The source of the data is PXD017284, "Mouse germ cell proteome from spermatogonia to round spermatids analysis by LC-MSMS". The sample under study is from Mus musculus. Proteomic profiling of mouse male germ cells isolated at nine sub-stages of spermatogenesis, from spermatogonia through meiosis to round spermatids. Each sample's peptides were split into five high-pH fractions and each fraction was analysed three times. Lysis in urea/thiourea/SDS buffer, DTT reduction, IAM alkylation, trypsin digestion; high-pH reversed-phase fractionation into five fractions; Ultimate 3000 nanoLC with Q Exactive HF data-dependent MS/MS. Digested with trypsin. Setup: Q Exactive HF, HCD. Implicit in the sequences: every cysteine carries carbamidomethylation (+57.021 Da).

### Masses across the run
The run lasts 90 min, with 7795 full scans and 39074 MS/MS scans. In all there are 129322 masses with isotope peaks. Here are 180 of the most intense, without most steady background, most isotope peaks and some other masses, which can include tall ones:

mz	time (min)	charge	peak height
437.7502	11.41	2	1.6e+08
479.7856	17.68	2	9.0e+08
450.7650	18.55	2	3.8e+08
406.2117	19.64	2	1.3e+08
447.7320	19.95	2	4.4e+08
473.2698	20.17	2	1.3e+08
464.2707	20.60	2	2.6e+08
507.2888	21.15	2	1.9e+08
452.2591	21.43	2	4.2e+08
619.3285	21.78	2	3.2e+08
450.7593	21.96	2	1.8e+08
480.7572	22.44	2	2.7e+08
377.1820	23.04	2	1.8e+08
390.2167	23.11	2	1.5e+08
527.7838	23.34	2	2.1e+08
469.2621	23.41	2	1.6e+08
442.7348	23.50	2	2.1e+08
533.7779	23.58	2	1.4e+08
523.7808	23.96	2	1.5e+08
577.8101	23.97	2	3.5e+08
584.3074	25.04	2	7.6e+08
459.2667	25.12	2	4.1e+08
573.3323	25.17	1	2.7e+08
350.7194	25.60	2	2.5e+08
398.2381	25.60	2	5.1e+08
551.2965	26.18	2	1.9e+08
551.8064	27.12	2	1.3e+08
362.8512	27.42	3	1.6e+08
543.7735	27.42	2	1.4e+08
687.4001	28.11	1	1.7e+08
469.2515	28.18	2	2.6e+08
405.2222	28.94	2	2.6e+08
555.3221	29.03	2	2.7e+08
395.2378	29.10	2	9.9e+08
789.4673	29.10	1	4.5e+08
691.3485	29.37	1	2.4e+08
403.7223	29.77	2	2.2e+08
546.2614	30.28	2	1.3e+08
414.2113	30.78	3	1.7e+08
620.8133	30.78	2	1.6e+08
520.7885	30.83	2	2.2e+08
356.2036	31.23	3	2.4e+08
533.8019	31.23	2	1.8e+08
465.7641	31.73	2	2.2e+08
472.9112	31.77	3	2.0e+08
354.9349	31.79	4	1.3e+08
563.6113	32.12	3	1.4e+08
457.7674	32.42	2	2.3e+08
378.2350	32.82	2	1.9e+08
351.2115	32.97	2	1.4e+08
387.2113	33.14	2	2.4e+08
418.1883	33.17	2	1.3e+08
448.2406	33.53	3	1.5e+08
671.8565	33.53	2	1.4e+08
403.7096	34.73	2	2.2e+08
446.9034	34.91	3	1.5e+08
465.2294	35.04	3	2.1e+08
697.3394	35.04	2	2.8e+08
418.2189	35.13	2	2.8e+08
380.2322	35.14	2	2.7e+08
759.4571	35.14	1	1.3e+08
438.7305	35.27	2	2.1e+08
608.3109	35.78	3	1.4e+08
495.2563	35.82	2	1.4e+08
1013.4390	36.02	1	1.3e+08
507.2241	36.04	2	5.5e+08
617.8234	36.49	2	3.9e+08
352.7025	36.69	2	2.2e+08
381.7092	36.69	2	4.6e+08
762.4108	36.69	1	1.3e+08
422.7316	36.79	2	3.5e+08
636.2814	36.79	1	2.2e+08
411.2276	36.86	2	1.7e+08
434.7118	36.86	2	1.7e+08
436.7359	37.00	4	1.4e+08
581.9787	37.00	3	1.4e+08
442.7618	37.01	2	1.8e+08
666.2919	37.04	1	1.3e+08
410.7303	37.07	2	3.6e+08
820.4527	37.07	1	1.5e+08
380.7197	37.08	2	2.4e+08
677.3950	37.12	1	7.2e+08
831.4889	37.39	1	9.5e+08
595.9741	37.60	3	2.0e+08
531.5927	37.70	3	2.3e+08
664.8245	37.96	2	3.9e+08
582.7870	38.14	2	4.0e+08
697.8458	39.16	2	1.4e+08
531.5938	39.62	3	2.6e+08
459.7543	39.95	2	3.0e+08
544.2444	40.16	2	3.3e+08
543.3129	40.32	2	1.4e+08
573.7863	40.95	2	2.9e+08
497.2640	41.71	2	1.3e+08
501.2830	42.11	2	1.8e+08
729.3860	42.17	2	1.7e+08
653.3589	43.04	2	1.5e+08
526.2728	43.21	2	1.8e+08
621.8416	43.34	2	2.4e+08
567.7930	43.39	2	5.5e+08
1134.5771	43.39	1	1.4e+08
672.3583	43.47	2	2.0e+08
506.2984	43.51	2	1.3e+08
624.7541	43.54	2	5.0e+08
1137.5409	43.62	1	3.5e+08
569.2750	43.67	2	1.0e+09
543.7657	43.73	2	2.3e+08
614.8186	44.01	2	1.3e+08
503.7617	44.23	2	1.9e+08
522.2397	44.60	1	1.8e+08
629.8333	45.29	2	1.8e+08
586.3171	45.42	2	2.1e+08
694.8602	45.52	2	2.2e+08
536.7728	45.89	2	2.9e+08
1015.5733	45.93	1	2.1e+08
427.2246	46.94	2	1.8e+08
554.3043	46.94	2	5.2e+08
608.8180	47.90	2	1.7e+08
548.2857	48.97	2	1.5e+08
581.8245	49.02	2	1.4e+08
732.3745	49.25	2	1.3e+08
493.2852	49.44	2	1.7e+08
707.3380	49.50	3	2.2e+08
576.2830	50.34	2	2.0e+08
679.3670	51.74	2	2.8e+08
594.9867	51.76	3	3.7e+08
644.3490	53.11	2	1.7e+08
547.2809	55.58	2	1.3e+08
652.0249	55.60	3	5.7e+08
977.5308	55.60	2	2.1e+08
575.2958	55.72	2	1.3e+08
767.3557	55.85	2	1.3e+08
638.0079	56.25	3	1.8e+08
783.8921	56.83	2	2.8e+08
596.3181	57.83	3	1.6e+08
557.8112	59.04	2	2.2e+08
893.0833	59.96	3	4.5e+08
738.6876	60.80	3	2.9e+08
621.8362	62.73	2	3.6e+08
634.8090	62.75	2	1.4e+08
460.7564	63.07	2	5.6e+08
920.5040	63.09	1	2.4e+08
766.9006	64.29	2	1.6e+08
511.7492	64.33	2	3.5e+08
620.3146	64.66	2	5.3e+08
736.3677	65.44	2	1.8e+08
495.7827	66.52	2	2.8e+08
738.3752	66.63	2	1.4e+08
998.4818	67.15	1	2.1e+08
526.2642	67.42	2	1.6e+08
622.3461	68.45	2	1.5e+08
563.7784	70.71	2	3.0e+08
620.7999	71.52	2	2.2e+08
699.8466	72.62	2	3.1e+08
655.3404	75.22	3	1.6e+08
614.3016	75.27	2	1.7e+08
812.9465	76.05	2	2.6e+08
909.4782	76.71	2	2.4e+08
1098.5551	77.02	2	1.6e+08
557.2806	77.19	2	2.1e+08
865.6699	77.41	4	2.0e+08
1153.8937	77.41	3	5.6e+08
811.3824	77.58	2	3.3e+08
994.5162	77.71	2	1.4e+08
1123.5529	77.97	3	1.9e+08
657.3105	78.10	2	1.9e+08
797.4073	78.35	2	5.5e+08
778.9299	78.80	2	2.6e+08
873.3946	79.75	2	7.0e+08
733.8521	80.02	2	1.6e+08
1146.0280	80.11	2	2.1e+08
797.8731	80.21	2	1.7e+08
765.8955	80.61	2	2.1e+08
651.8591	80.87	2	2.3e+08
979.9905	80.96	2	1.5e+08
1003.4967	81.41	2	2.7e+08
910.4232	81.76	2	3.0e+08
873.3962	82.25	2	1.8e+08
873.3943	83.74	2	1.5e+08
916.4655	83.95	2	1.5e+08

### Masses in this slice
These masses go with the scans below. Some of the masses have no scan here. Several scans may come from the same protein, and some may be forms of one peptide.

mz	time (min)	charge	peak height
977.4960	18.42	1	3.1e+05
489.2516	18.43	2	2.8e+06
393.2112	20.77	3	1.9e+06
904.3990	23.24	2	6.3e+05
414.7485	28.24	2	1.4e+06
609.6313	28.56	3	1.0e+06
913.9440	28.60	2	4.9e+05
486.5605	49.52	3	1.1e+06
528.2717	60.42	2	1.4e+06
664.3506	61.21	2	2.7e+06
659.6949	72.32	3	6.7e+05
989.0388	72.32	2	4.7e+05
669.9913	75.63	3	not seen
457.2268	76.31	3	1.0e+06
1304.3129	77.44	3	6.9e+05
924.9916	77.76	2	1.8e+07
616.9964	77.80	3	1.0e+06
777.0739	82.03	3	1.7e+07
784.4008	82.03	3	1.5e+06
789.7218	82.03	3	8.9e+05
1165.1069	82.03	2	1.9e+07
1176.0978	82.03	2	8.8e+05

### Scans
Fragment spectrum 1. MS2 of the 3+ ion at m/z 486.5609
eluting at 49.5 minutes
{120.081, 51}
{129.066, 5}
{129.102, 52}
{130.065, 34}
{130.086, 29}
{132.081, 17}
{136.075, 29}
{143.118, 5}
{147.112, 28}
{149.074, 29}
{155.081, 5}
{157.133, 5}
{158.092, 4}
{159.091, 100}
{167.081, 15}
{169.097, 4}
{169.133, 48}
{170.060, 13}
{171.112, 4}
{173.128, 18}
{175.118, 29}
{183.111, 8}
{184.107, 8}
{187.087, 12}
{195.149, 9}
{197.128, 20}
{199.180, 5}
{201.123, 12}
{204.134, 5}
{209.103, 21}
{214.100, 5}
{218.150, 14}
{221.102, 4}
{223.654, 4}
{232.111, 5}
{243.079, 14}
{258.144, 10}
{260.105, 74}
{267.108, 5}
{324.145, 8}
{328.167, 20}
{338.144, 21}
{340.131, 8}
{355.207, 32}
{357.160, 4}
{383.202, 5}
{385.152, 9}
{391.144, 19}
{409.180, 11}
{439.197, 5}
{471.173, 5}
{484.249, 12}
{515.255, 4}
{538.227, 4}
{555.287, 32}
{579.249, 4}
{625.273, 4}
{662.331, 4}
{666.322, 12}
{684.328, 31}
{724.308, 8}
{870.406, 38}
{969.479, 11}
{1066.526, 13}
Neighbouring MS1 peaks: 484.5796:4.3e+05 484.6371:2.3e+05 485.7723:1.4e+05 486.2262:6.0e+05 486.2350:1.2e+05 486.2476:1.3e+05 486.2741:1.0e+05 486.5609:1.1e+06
Explained peaks:
ion	m/z
y1-H2O	129.102
y1-NH3	130.086
y1	147.112
immonium W	159.091
PV-CO internal	169.133
PV internal	197.128
y2-NH3	201.123
HA internal	209.103
y2	218.150
a2	232.111
b2-NH3	243.079
b2	260.105
EH internal	267.108
MPV internal	328.167
AEH internal	338.144
y3	355.207
QMP internal	357.160
b3	391.144
AEHA internal	409.180
b4-NH3	471.173
y4	484.249
y5	555.287
y6-H2O	666.322
y6	684.328
y7	870.406
y8	969.479
y9	1066.526
Putative IDs:
1. MQMPVWEAEHAK picked at isotope +1	almost certain
Protein: Zinc finger protein 62 (Zfp62, Q8C827)

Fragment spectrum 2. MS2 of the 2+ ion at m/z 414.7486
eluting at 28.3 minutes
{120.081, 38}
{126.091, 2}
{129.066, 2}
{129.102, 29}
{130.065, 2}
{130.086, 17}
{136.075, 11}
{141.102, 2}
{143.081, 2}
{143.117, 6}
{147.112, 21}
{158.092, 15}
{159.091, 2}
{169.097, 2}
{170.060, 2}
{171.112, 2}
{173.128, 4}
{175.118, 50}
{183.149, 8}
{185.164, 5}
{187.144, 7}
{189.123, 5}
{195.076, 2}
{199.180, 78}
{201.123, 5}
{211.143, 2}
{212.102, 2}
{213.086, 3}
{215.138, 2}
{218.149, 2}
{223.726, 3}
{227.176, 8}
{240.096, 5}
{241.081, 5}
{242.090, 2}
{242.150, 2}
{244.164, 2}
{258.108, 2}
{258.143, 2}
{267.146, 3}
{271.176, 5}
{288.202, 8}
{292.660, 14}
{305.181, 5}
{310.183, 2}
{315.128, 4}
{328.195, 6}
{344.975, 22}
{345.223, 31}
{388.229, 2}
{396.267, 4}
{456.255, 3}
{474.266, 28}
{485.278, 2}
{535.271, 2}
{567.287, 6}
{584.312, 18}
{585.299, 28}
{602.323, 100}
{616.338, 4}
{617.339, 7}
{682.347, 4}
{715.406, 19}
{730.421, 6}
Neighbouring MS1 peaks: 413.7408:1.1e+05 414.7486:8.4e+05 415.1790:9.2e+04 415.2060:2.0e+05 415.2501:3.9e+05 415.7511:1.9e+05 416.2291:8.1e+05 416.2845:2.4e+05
Explained peaks:
ion	m/z
GL-CO internal	143.117
y1-NH3	158.092
GL internal	171.112
y1	175.118
a2	199.180
b2	227.176
QE-H2O internal	240.096
IQ internal	242.150
QE internal	258.108
y2-NH3	271.176
y2	288.202
y5-H2O++	292.660
QEG internal	315.128
y3-NH3	328.195
y3	345.223
y4-H2O	456.255
y4	474.266
y5-H2O	584.312
y5-NH3	585.299
y5	602.323
y6	715.406
Putative IDs:
1. LIQEGLR	about even
2. LLQEGLR	about even
Protein: N(6)-adenine-specific methyltransferase METTL4 (Mettl4, Q3U034) (or a close relative)

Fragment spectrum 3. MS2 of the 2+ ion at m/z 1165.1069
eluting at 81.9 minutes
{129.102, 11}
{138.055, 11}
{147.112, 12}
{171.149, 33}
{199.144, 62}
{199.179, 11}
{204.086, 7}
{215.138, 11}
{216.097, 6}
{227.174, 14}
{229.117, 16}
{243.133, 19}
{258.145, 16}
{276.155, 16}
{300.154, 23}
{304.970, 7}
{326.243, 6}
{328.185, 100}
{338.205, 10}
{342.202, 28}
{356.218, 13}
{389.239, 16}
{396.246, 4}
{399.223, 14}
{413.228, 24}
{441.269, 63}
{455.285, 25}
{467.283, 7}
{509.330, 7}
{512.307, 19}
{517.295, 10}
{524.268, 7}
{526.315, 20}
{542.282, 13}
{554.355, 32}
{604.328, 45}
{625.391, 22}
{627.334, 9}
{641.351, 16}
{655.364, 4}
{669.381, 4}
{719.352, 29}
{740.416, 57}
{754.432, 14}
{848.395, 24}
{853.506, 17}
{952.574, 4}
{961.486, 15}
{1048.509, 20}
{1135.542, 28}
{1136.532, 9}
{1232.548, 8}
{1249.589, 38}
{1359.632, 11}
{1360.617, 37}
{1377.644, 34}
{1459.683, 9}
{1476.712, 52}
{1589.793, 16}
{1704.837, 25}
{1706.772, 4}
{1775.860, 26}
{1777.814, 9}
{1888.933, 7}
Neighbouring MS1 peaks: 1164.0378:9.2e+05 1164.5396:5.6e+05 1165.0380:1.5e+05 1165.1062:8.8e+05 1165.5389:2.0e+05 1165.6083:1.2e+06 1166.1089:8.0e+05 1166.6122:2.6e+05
Explained peaks:
ion	m/z
y1-H2O	129.102
y1	147.112
a2	171.149
b2	199.144
LL-CO internal	199.179
EL-CO internal	215.138
SQ internal	216.097
LL internal	227.174
VE internal	229.117
EL internal	243.133
y2-H2O	258.145
y2	276.155
LAD internal	300.154
b3	328.185
ELL-H2O internal	338.205
VEL internal	342.202
ELL internal	356.218
y3	389.239
ADIV internal	399.223
b4	441.269
VELL internal	455.285
y4	517.295
b5	554.355
y5	604.328
b6	625.391
y6	719.352
b7	740.416
y7	848.395
b8	853.506
b9	952.574
y8	961.486
y9	1048.509
y10	1135.542
y11-NH3	1232.548
y11	1249.589
y12-H2O	1359.632
y12-NH3	1360.617
y12	1377.644
y13-NH3	1459.683
y13	1476.712
y14	1589.793
y15	1704.837
y16	1775.860
y17	1888.933
Putative IDs:
1. VVELLADIVQNSSLEDSQIEK	almost certain
Protein: Cytochrome b-c1 complex subunit 1, mitochondrial (Uqcrc1, Q9CZ13)

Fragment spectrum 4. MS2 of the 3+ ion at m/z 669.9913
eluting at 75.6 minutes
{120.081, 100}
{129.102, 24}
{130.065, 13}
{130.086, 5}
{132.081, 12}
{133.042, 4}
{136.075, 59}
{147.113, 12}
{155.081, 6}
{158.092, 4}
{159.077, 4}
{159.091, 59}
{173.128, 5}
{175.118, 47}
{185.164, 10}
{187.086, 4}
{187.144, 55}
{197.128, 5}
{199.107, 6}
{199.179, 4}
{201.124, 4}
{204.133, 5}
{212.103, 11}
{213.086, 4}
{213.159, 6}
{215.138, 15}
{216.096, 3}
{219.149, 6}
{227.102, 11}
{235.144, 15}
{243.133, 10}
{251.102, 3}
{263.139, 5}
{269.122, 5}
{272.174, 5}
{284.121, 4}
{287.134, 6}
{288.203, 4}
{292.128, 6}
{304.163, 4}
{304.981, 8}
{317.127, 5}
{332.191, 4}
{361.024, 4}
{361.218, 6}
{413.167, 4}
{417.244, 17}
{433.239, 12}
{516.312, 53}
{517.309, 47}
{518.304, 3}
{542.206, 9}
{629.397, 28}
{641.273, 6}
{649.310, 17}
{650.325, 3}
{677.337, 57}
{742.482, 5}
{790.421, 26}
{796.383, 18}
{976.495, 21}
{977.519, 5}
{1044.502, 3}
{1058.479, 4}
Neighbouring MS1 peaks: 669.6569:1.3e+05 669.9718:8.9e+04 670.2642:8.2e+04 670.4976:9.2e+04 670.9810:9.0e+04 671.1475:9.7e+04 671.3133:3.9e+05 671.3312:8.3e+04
Explained peaks:
ion	m/z
immonium C(cam)	133.042
immonium Y	136.075
y1-NH3	158.092
immonium W	159.091
y1	175.118
a2	235.144
b2	263.139
PEG internal	284.121
CGV internal	317.127
y3	361.218
PEGE internal	413.167
y5	517.309
PEGEE internal	542.206
PEGEEV internal	641.273
y6	677.337
y7	790.421
y8	976.495
Putative IDs:
1. VYQPEGEEVWLCGVVSR picked at isotope +1	highly likely
Protein: Lysine-specific demethylase 3B (Kdm3b, Q6ZPY7)

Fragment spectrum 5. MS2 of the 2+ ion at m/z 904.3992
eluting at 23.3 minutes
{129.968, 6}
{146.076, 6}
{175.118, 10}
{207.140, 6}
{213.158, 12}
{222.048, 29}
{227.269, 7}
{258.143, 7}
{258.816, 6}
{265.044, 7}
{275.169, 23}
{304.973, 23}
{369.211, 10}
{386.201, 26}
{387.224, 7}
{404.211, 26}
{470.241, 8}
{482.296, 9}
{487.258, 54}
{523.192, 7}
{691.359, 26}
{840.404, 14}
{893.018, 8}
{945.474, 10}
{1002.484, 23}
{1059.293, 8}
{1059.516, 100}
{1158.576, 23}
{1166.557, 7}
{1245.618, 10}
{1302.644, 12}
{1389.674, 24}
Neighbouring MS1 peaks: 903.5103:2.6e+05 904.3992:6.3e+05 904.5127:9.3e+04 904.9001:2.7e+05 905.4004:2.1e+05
Explained peaks:
ion	m/z
y1	175.118
GSL internal	258.143
y4-NH3	470.241
y4	487.258
y10	945.474
y11	1002.484
y12	1059.516
y13	1158.576
y14	1245.618
y15	1302.644
y16	1389.674
Putative IDs:
1. GGGSCSGSVGGGGSGSLPSQR	highly likely
Protein: Protein CASC3 (Casc3, Q8K3W3)

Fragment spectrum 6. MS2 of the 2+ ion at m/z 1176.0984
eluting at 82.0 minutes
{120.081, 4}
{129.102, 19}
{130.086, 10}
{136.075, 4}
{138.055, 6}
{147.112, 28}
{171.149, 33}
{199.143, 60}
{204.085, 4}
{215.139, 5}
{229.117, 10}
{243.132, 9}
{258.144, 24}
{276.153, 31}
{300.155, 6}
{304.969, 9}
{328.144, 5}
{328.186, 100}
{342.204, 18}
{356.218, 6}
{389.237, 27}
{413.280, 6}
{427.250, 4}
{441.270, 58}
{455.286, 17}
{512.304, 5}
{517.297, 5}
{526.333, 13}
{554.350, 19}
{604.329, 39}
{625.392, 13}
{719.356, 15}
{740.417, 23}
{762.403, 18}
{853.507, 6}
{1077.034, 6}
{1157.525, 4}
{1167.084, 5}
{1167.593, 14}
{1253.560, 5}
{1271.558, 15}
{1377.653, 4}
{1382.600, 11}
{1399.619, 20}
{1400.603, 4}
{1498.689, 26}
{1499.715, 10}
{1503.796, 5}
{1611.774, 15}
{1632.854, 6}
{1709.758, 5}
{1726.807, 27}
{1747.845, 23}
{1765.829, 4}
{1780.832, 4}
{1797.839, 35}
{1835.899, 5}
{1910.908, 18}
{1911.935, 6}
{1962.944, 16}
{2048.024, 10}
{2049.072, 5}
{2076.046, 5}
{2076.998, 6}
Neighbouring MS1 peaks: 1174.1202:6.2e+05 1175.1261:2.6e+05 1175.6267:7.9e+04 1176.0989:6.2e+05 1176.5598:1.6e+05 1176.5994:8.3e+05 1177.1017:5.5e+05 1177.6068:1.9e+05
Against scan 3, this peptide measures about 21.98 Da heavier. Shared peaks include that scan's b7, b8, y1, y2, y3, y4, y5 and y6. Moved by the same mass: that scan's y10 to 1157.525, y11 to 1271.558, y12 to 1399.619, y13 to 1498.689, y14 to 1611.774.
Explained peaks:
ion	m/z
y1-H2O	129.102
y1-NH3	130.086
y1	147.112
a2	171.149
b2	199.143
EL-CO internal	215.139
VE internal	229.117
EL internal	243.132
y2-H2O	258.144
y2	276.153
LAD internal	300.155
b3	328.186
VEL internal	342.204
ELL internal	356.218
y3	389.237
b4	441.270
VELL internal	455.286
y4	517.297
b5	554.350
y5	604.329
b6	625.392
y6	719.356
b7	740.417
b8	853.507
y19++	1077.034
y10	1157.525
precursor-H2O++	1167.084
precursor-NH3++	1167.593
y11-H2O	1253.560
y11	1271.558
y12-NH3	1382.600
y12	1399.619
y13	1498.689
y14	1611.774
b15	1632.854
y15-NH3	1709.758
y15	1726.807
b16	1747.845
y16-NH3	1780.832
y16	1797.839
y17	1910.908
b18	1962.944
b19	2076.046
Putative IDs:
1. VVELLADIVQNSSLEDSQIEK + a sodium ion in place of a proton (+21.982 Da) (site open)	highly likely
Protein: Cytochrome b-c1 complex subunit 1, mitochondrial (Uqcrc1, Q9CZ13)

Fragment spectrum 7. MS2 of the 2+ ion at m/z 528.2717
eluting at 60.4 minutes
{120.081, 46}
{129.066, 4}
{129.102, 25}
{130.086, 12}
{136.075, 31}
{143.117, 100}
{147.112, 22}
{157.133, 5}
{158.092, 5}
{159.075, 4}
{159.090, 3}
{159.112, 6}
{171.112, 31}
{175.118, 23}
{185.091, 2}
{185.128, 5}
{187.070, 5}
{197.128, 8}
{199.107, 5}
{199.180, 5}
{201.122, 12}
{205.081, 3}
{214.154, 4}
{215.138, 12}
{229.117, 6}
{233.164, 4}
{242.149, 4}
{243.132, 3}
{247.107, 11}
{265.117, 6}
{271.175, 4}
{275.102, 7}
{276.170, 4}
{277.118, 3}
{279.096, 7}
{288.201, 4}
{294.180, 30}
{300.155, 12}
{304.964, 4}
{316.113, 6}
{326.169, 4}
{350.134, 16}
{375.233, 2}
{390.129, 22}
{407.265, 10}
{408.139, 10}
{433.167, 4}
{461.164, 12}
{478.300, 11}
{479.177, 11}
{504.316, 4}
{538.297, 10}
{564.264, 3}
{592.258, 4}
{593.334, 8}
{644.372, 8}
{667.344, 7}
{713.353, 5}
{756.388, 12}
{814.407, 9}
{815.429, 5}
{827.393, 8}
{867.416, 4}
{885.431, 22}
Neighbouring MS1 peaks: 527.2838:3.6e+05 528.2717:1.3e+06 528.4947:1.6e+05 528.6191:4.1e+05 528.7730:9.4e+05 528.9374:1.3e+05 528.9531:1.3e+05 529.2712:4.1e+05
Explained peaks:
ion	m/z
immonium F	120.081
y1-H2O	129.102
y1-NH3	130.086
immonium Y	136.075
a2	143.117
y1	147.112
AL-CO internal	157.133
N(deam)A-CO internal	159.075
b2	171.112
AL internal	185.128
N(deam)A internal	187.070
VE-CO internal	201.122
VE internal	229.117
y2-H2O	276.170
YN(deam) internal	279.096
y2	294.180
b3	300.155
YN(deam)A internal	350.134
EYN(deam)-H2O internal	390.129
y3	407.265
EYN(deam) internal	408.139
y4	478.300
EYN(deam)A internal	479.177
y5	593.334
y6	756.388
y7-H2O	867.416
y7	885.431
Putative IDs:
1. AVEYN(deam)ALFK	almost certain
Protein: AP-1 complex subunit gamma-1 (Ap1g1, P22892)

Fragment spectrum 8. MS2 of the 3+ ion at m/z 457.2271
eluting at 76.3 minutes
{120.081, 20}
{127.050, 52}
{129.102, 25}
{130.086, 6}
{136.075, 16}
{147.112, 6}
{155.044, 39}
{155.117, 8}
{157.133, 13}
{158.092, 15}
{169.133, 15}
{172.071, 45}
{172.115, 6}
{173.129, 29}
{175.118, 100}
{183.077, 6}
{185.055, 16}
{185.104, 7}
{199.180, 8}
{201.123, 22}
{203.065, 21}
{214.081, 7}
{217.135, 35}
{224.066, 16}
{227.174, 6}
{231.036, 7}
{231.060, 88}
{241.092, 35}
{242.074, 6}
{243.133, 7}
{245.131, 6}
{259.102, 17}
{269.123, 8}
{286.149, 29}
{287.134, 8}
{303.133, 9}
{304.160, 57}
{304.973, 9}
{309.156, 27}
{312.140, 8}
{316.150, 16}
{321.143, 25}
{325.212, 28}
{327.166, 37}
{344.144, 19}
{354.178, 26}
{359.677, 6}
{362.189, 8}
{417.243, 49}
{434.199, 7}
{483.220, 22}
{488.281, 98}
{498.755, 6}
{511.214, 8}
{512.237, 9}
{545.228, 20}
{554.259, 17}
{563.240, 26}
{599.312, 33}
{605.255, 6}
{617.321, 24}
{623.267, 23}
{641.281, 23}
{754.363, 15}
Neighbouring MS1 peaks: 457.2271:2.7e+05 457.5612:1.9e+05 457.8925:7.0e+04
Explained peaks:
ion	m/z
b2-NH3	155.044
y1-NH3	158.092
b2	172.071
SI-CO internal	173.129
y1	175.118
II-CO internal	199.180
SI internal	201.123
IM-CO internal	217.135
II internal	227.174
b3-H2O	241.092
b3-NH3	242.074
LE internal	243.133
IM internal	245.131
b3	259.102
y2-H2O	286.149
y2-NH3	287.134
y2	304.160
y5-H2O++	312.140
y5++	321.143
b4-H2O	354.178
y3	417.243
y7-H2O++	434.199
y4	488.281
IMLE(al) internal	511.214
y5-H2O	623.267
y5	641.281
y6	754.363
Putative IDs:
1. GNSIIMLEALER + an aluminium ion in place of three protons (+23.958 Da) (site open)	highly likely
Protein: Small nuclear ribonucleoprotein G (Snrpg, P62309)

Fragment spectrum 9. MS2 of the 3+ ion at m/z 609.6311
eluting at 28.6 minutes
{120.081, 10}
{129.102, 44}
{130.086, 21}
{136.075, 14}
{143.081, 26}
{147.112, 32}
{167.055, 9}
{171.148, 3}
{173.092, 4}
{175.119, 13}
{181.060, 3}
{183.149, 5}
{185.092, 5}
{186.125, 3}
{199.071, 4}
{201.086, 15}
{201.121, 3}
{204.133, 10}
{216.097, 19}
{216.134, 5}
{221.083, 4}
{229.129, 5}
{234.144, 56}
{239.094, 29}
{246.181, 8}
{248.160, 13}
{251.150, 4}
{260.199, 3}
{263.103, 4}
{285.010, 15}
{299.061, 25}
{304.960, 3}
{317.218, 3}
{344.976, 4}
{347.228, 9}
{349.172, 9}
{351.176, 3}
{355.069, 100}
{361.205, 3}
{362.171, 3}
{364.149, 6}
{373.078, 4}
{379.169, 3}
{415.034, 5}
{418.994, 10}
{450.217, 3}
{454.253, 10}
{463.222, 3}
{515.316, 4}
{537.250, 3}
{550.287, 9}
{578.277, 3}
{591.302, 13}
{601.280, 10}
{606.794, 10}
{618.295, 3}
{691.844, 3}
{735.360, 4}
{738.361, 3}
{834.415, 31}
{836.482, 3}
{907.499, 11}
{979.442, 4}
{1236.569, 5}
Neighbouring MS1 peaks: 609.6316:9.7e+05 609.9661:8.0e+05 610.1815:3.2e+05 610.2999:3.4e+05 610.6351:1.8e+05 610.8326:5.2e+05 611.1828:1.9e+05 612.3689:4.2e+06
Explained peaks:
ion	m/z
y1-H2O	129.102
y1-NH3	130.086
b2	143.081
y1	147.112
y2-H2O	216.134
y2	234.144
y3	349.172
GPSH internal	379.169
y4	450.217
y5	537.250
y11++	578.277
PSLSTN(deam) internal	601.280
y12++	606.794
y14++	691.844
y15++	735.360
y8	834.415
Putative IDs:
1. AASQSGLGPSHPSLSTN(deam)SK	almost certain
Protein: BUD13 homolog (Bud13, Q8R149)

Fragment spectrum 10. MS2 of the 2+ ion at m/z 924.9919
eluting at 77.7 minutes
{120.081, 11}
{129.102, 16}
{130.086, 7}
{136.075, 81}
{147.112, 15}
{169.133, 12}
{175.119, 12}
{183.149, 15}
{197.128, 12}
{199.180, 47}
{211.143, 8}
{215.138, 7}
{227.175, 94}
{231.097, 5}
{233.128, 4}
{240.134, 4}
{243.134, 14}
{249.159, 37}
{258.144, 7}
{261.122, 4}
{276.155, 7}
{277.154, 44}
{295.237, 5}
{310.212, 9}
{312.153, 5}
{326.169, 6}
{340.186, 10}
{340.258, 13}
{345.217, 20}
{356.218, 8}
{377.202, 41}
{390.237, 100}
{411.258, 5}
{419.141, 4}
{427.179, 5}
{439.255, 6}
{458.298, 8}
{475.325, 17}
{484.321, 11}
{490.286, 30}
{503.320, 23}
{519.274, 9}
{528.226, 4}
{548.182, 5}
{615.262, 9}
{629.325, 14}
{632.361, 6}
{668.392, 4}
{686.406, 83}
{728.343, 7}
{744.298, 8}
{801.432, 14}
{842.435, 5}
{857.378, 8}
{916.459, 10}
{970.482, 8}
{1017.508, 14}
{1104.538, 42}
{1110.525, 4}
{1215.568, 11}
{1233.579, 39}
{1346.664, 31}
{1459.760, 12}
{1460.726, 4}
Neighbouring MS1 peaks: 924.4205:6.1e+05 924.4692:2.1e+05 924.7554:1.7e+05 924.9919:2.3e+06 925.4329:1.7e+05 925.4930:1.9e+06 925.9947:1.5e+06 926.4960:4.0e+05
Explained peaks:
ion	m/z
y1-H2O	129.102
y1-NH3	130.086
immonium Y	136.075
y1	147.112
PV-CO internal	169.133
PV internal	197.128
a2	199.180
IT internal	215.138
b2	227.175
TE internal	231.097
LE internal	243.134
LY-CO internal	249.159
y2-H2O	258.144
y2	276.155
LY internal	277.154
PVI internal	310.212
DPV internal	312.153
LLE internal	356.218
y3	377.202
b3	390.237
PVIT internal	411.258
STDD internal	419.141
DDPV internal	427.179
a4	475.325
y4	490.286
b4	503.320
y6-H2O	668.392
y6	686.406
y7	801.432
y8	916.459
y9	1017.508
y10	1104.538
y11-H2O	1215.568
y11	1233.579
y12	1346.664
y13	1459.760
Putative IDs:
1. LLYLLESTDDPVITEK	almost certain
Protein: Armadillo repeat-containing protein 10 (Armc10, Q9D0L7)

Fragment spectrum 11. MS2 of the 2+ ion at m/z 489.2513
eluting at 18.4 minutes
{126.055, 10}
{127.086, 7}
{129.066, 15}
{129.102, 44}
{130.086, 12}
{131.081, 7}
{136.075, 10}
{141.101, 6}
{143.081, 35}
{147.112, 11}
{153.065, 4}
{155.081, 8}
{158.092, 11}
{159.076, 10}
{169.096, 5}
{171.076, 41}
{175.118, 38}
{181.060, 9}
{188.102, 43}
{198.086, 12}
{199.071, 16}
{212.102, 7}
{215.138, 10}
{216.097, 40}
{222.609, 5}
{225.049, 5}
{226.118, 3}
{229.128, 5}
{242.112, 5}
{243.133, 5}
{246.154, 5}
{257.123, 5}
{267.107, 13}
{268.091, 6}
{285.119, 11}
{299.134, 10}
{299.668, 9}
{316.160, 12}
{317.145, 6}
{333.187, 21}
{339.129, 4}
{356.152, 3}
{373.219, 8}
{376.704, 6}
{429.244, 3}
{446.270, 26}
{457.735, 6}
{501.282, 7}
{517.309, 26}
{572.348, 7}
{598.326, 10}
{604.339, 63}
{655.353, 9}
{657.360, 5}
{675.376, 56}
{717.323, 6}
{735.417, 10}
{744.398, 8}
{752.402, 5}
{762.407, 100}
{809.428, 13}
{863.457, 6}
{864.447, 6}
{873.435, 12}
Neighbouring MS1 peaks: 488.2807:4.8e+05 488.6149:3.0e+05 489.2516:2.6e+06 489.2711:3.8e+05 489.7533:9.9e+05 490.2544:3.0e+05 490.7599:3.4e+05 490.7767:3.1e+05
Explained peaks:
ion	m/z
SA-CO internal	131.081
y1-NH3	158.092
SA internal	159.076
y1	175.118
a2	188.102
b2-H2O	198.086
b2-NH3	199.071
b2	216.097
y2-NH3	229.128
y2	246.154
b3-H2O	285.119
y3-NH3	316.160
SASA internal	317.145
y3	333.187
b4-H2O	356.152
y4-NH3	429.244
y4	446.270
y5	517.309
y6	604.339
y7-H2O	657.360
y7	675.376
y8-H2O	744.398
y8	762.407
y9	863.457
Putative IDs:
1. NTSASALSAR	almost certain
Protein: Probable ATP-dependent RNA helicase DDX20 (Ddx20, Q9JJY4)

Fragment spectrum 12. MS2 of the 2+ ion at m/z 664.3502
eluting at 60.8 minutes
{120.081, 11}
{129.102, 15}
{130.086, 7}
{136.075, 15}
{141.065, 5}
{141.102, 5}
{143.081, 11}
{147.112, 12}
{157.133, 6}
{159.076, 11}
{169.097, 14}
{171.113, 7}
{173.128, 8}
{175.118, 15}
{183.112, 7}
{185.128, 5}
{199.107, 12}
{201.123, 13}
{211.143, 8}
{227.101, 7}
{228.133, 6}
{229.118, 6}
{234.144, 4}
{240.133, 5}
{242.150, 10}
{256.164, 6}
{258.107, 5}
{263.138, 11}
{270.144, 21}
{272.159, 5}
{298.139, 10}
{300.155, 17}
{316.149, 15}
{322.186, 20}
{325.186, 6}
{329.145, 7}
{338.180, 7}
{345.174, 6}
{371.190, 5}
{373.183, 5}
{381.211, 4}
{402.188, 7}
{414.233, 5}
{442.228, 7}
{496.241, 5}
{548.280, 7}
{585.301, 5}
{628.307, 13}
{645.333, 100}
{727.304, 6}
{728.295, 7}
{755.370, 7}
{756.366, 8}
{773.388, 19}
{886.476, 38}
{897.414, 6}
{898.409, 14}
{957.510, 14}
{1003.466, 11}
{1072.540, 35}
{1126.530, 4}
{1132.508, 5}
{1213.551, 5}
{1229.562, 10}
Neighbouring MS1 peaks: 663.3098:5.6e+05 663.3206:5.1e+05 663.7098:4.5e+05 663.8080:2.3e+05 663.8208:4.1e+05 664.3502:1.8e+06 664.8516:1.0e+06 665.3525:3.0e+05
Explained peaks:
ion	m/z
immonium F	120.081
b2	143.081
AL-CO internal	157.133
y1	175.118
AL internal	185.128
PE-CO internal	199.107
LN(deam)-CO internal	201.123
PE internal	227.101
LN(deam) internal	229.118
LQ internal	242.150
b3	256.164
ALN(deam) internal	300.155
y2	322.186
b4	371.190
a5	414.233
b5	442.228
y4	548.280
y5-NH3	628.307
y5	645.333
y6-NH3	756.366
y6	773.388
y7	886.476
y8	957.510
y9	1072.540
Putative IDs:
1. AALN(deam)ALQPPEFR	almost certain
Protein: Vacuolar ATPase assembly integral membrane protein Vma21 (Vma21, Q78T54)

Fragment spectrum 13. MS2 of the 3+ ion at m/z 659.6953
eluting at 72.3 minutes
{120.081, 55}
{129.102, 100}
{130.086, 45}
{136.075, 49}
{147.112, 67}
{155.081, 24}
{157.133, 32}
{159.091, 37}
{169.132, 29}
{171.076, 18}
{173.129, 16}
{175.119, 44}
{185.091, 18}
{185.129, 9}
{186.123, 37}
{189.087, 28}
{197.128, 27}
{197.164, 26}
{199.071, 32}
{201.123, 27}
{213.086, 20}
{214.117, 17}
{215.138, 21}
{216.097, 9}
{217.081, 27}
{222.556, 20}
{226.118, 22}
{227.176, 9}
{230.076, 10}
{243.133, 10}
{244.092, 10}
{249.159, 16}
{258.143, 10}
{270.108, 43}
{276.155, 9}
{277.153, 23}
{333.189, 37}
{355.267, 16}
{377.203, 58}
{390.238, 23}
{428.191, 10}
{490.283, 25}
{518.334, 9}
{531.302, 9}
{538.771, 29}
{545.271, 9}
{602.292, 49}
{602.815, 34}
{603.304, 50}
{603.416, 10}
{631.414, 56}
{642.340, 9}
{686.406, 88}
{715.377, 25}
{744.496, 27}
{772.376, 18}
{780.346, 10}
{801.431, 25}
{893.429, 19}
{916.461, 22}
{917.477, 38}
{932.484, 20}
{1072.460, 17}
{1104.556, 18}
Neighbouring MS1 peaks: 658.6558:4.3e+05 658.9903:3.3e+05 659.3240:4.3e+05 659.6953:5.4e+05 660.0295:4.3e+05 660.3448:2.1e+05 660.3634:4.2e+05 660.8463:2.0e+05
Against scan 10, this peptide measures about 128.09 Da heavier. Shared peaks include that scan's y1, y2, y3, y4, y6, y7 and y8. Shifted by that mass: that scan's b2 to 355.267 (b3 here), b3 to 518.334 (b4 here), b4 to 631.414 (b5 here).
Explained peaks:
ion	m/z
y1-H2O	129.102
y1-NH3	130.086
immonium Y	136.075
y1	147.112
b3-H2O++	169.132
y2-H2O	258.143
y2	276.155
b3	355.267
y3	377.203
LLY internal	390.238
y4	490.283
b4	518.334
a5	603.416
b5	631.414
y6	686.406
b6	744.496
y7	801.431
y8	916.461
Putative IDs:
1. KLLYLLESTDDPVITEK	almost certain
Protein: Armadillo repeat-containing protein 10 (Armc10, Q9D0L7)

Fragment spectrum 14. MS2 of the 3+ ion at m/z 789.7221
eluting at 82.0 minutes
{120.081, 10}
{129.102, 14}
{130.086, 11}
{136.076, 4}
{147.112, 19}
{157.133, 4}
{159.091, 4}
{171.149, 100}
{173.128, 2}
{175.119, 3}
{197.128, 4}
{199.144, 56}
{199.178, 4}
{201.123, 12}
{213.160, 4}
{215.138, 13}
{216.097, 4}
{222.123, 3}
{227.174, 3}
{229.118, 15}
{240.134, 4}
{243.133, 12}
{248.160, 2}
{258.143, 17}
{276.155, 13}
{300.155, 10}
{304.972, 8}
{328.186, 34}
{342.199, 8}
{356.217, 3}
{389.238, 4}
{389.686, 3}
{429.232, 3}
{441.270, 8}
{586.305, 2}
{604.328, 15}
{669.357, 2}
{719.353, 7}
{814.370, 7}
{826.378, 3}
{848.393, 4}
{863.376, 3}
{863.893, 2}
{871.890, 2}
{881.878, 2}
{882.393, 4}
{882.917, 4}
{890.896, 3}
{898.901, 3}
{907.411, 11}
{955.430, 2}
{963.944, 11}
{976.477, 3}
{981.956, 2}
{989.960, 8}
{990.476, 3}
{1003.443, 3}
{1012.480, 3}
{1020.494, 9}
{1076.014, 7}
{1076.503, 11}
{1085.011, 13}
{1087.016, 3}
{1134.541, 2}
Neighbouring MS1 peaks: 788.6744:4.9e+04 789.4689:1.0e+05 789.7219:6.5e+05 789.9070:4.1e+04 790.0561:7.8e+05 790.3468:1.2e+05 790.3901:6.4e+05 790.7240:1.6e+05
Relative to scan 3, this peptide measures about 37.95 Da heavier. The peaks in common include that scan's b3, b4, y1, y2, y3, y5, y6 and y7.
Explained peaks:
ion	m/z
y1-H2O	129.102
y1-NH3	130.086
y1	147.112
a2	171.149
SL-CO internal	173.128
b2	199.144
LL-CO internal	199.178
SL internal	201.123
IV internal	213.160
EL-CO internal	215.138
SQ internal	216.097
LL internal	227.174
VE internal	229.118
EL internal	243.133
y2-H2O	258.143
y2	276.155
b3	328.186
VEL internal	342.199
ELL internal	356.217
y3	389.238
b4	441.270
y5	604.328
y6	719.353
y7	848.393
y15-NH3++	863.376
y15++	871.890
y16-NH3++	898.901
y16++	907.411
y17-NH3++	955.430
y17++	963.944
y18++	1020.494
y19-H2O++	1076.014
y19-NH3++	1076.503
y19++	1085.011
y20++	1134.541
Putative IDs:
1. VVELLADIVQNSSLEDSQIEK + a calcium ion in place of two protons (+37.947 Da) (site open)	highly likely
Protein: Cytochrome b-c1 complex subunit 1, mitochondrial (Uqcrc1, Q9CZ13)

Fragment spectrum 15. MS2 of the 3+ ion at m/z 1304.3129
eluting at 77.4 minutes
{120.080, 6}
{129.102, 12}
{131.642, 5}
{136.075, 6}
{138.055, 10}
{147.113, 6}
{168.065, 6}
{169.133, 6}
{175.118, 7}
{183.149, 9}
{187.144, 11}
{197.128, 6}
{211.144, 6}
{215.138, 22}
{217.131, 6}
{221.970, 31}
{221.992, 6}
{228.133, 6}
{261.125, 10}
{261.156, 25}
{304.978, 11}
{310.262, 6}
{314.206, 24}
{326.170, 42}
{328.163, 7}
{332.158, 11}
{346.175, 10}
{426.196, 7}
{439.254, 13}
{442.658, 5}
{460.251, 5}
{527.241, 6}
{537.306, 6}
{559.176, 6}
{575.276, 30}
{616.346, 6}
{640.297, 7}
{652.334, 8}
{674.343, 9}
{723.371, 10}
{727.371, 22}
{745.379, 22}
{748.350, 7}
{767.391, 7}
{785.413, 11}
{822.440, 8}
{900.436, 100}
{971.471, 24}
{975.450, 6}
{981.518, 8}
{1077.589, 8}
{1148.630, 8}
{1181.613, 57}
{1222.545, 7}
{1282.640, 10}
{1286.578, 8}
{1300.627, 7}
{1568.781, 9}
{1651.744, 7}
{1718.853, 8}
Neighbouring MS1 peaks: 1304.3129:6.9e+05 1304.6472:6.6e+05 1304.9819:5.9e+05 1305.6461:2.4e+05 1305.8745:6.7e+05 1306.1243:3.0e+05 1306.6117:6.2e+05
Explained peaks:
ion	m/z
immonium F	120.080
y1-H2O	129.102
immonium Y	136.075
y1	147.113
PL-CO internal	183.149
a2	187.144
b2-H2O	197.128
PL internal	211.144
b2	215.138
VQ internal	228.133
y2	261.156
b3	314.206
EPV internal	326.170
PFT-H2O internal	328.163
PYA internal	332.158
PFT internal	346.175
PVGGD internal	426.196
PVGGDT internal	527.241
y6	575.276
y7	674.343
b7-H2O	767.391
y9	900.436
y10	971.471
b9	981.518
y12	1181.613
y13	1282.640
y16	1568.781
Putative IDs:
1. TLVVQDEPVGGDTPVPFTPYASATGQTPLAPEVGGAENK picked at isotope +1	highly likely
Protein: Lysine-specific demethylase 3B (Kdm3b, Q6ZPY7)

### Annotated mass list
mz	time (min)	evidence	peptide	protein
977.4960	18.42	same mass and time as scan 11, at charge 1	NTSASALSAR	Ddx20
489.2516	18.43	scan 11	NTSASALSAR	Ddx20
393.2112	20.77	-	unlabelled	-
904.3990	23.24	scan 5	GGGSCSGSVGGGGSGSLPSQR	Casc3
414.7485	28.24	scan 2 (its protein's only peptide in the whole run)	LIQEGLR (I or L uncertain)	Mettl4 (or a close relative) (rests on one peptide)
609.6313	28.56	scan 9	AASQSGLGPSHPSLSTN(deam)SK	Bud13
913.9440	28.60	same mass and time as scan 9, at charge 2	AASQSGLGPSHPSLSTN(deam)SK	Bud13
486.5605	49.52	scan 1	MQMPVWEAEHAK picked at isotope +1	Zfp62
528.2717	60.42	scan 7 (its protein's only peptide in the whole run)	AVEYN(deam)ALFK	Ap1g1 (rests on one peptide)
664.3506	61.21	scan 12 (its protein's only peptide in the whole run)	AALN(deam)ALQPPEFR	Vma21 (rests on one peptide)
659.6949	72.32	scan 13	KLLYLLESTDDPVITEK	Armc10
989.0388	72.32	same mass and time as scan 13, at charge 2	KLLYLLESTDDPVITEK	Armc10
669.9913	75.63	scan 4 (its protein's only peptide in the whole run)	VYQPEGEEVWLCGVVSR picked at isotope +1	Kdm3b (rests on one peptide)
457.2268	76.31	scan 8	GNSIIMLEALER with an aluminium ion in place of three protons (+23.958 Da); the site is not settled	Snrpg
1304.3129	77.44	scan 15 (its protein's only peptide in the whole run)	TLVVQDEPVGGDTPVPFTPYASATGQTPLAPEVGGAENK picked at isotope +1	Kdm3b (rests on one peptide)
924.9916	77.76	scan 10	LLYLLESTDDPVITEK	Armc10
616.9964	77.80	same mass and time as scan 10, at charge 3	LLYLLESTDDPVITEK	Armc10
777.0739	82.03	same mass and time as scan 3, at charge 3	VVELLADIVQNSSLEDSQIEK	Uqcrc1
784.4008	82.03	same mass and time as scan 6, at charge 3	VVELLADIVQNSSLEDSQIEK and a sodium ion in place of a proton (+21.982 Da), position not fixed by the fragments	Uqcrc1
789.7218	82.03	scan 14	VVELLADIVQNSSLEDSQIEK with a calcium ion in place of two protons (+37.947 Da); the site is not settled	Uqcrc1
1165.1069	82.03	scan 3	VVELLADIVQNSSLEDSQIEK	Uqcrc1
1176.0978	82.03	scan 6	VVELLADIVQNSSLEDSQIEK + a sodium ion in place of a proton (+21.982 Da) (site open)	Uqcrc1

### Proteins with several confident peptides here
- Scans 4 and 15: 2 peptides of Lysine-specific demethylase 3B (Kdm3b, Q6ZPY7). These scans cover residues 206-222 and 367-405 of its 1762 residues.
- Scans 10 and 13: 2 peptides of Armadillo repeat-containing protein 10 (Armc10, Q9D0L7). These scans cover residues 63-79 of its 306 residues.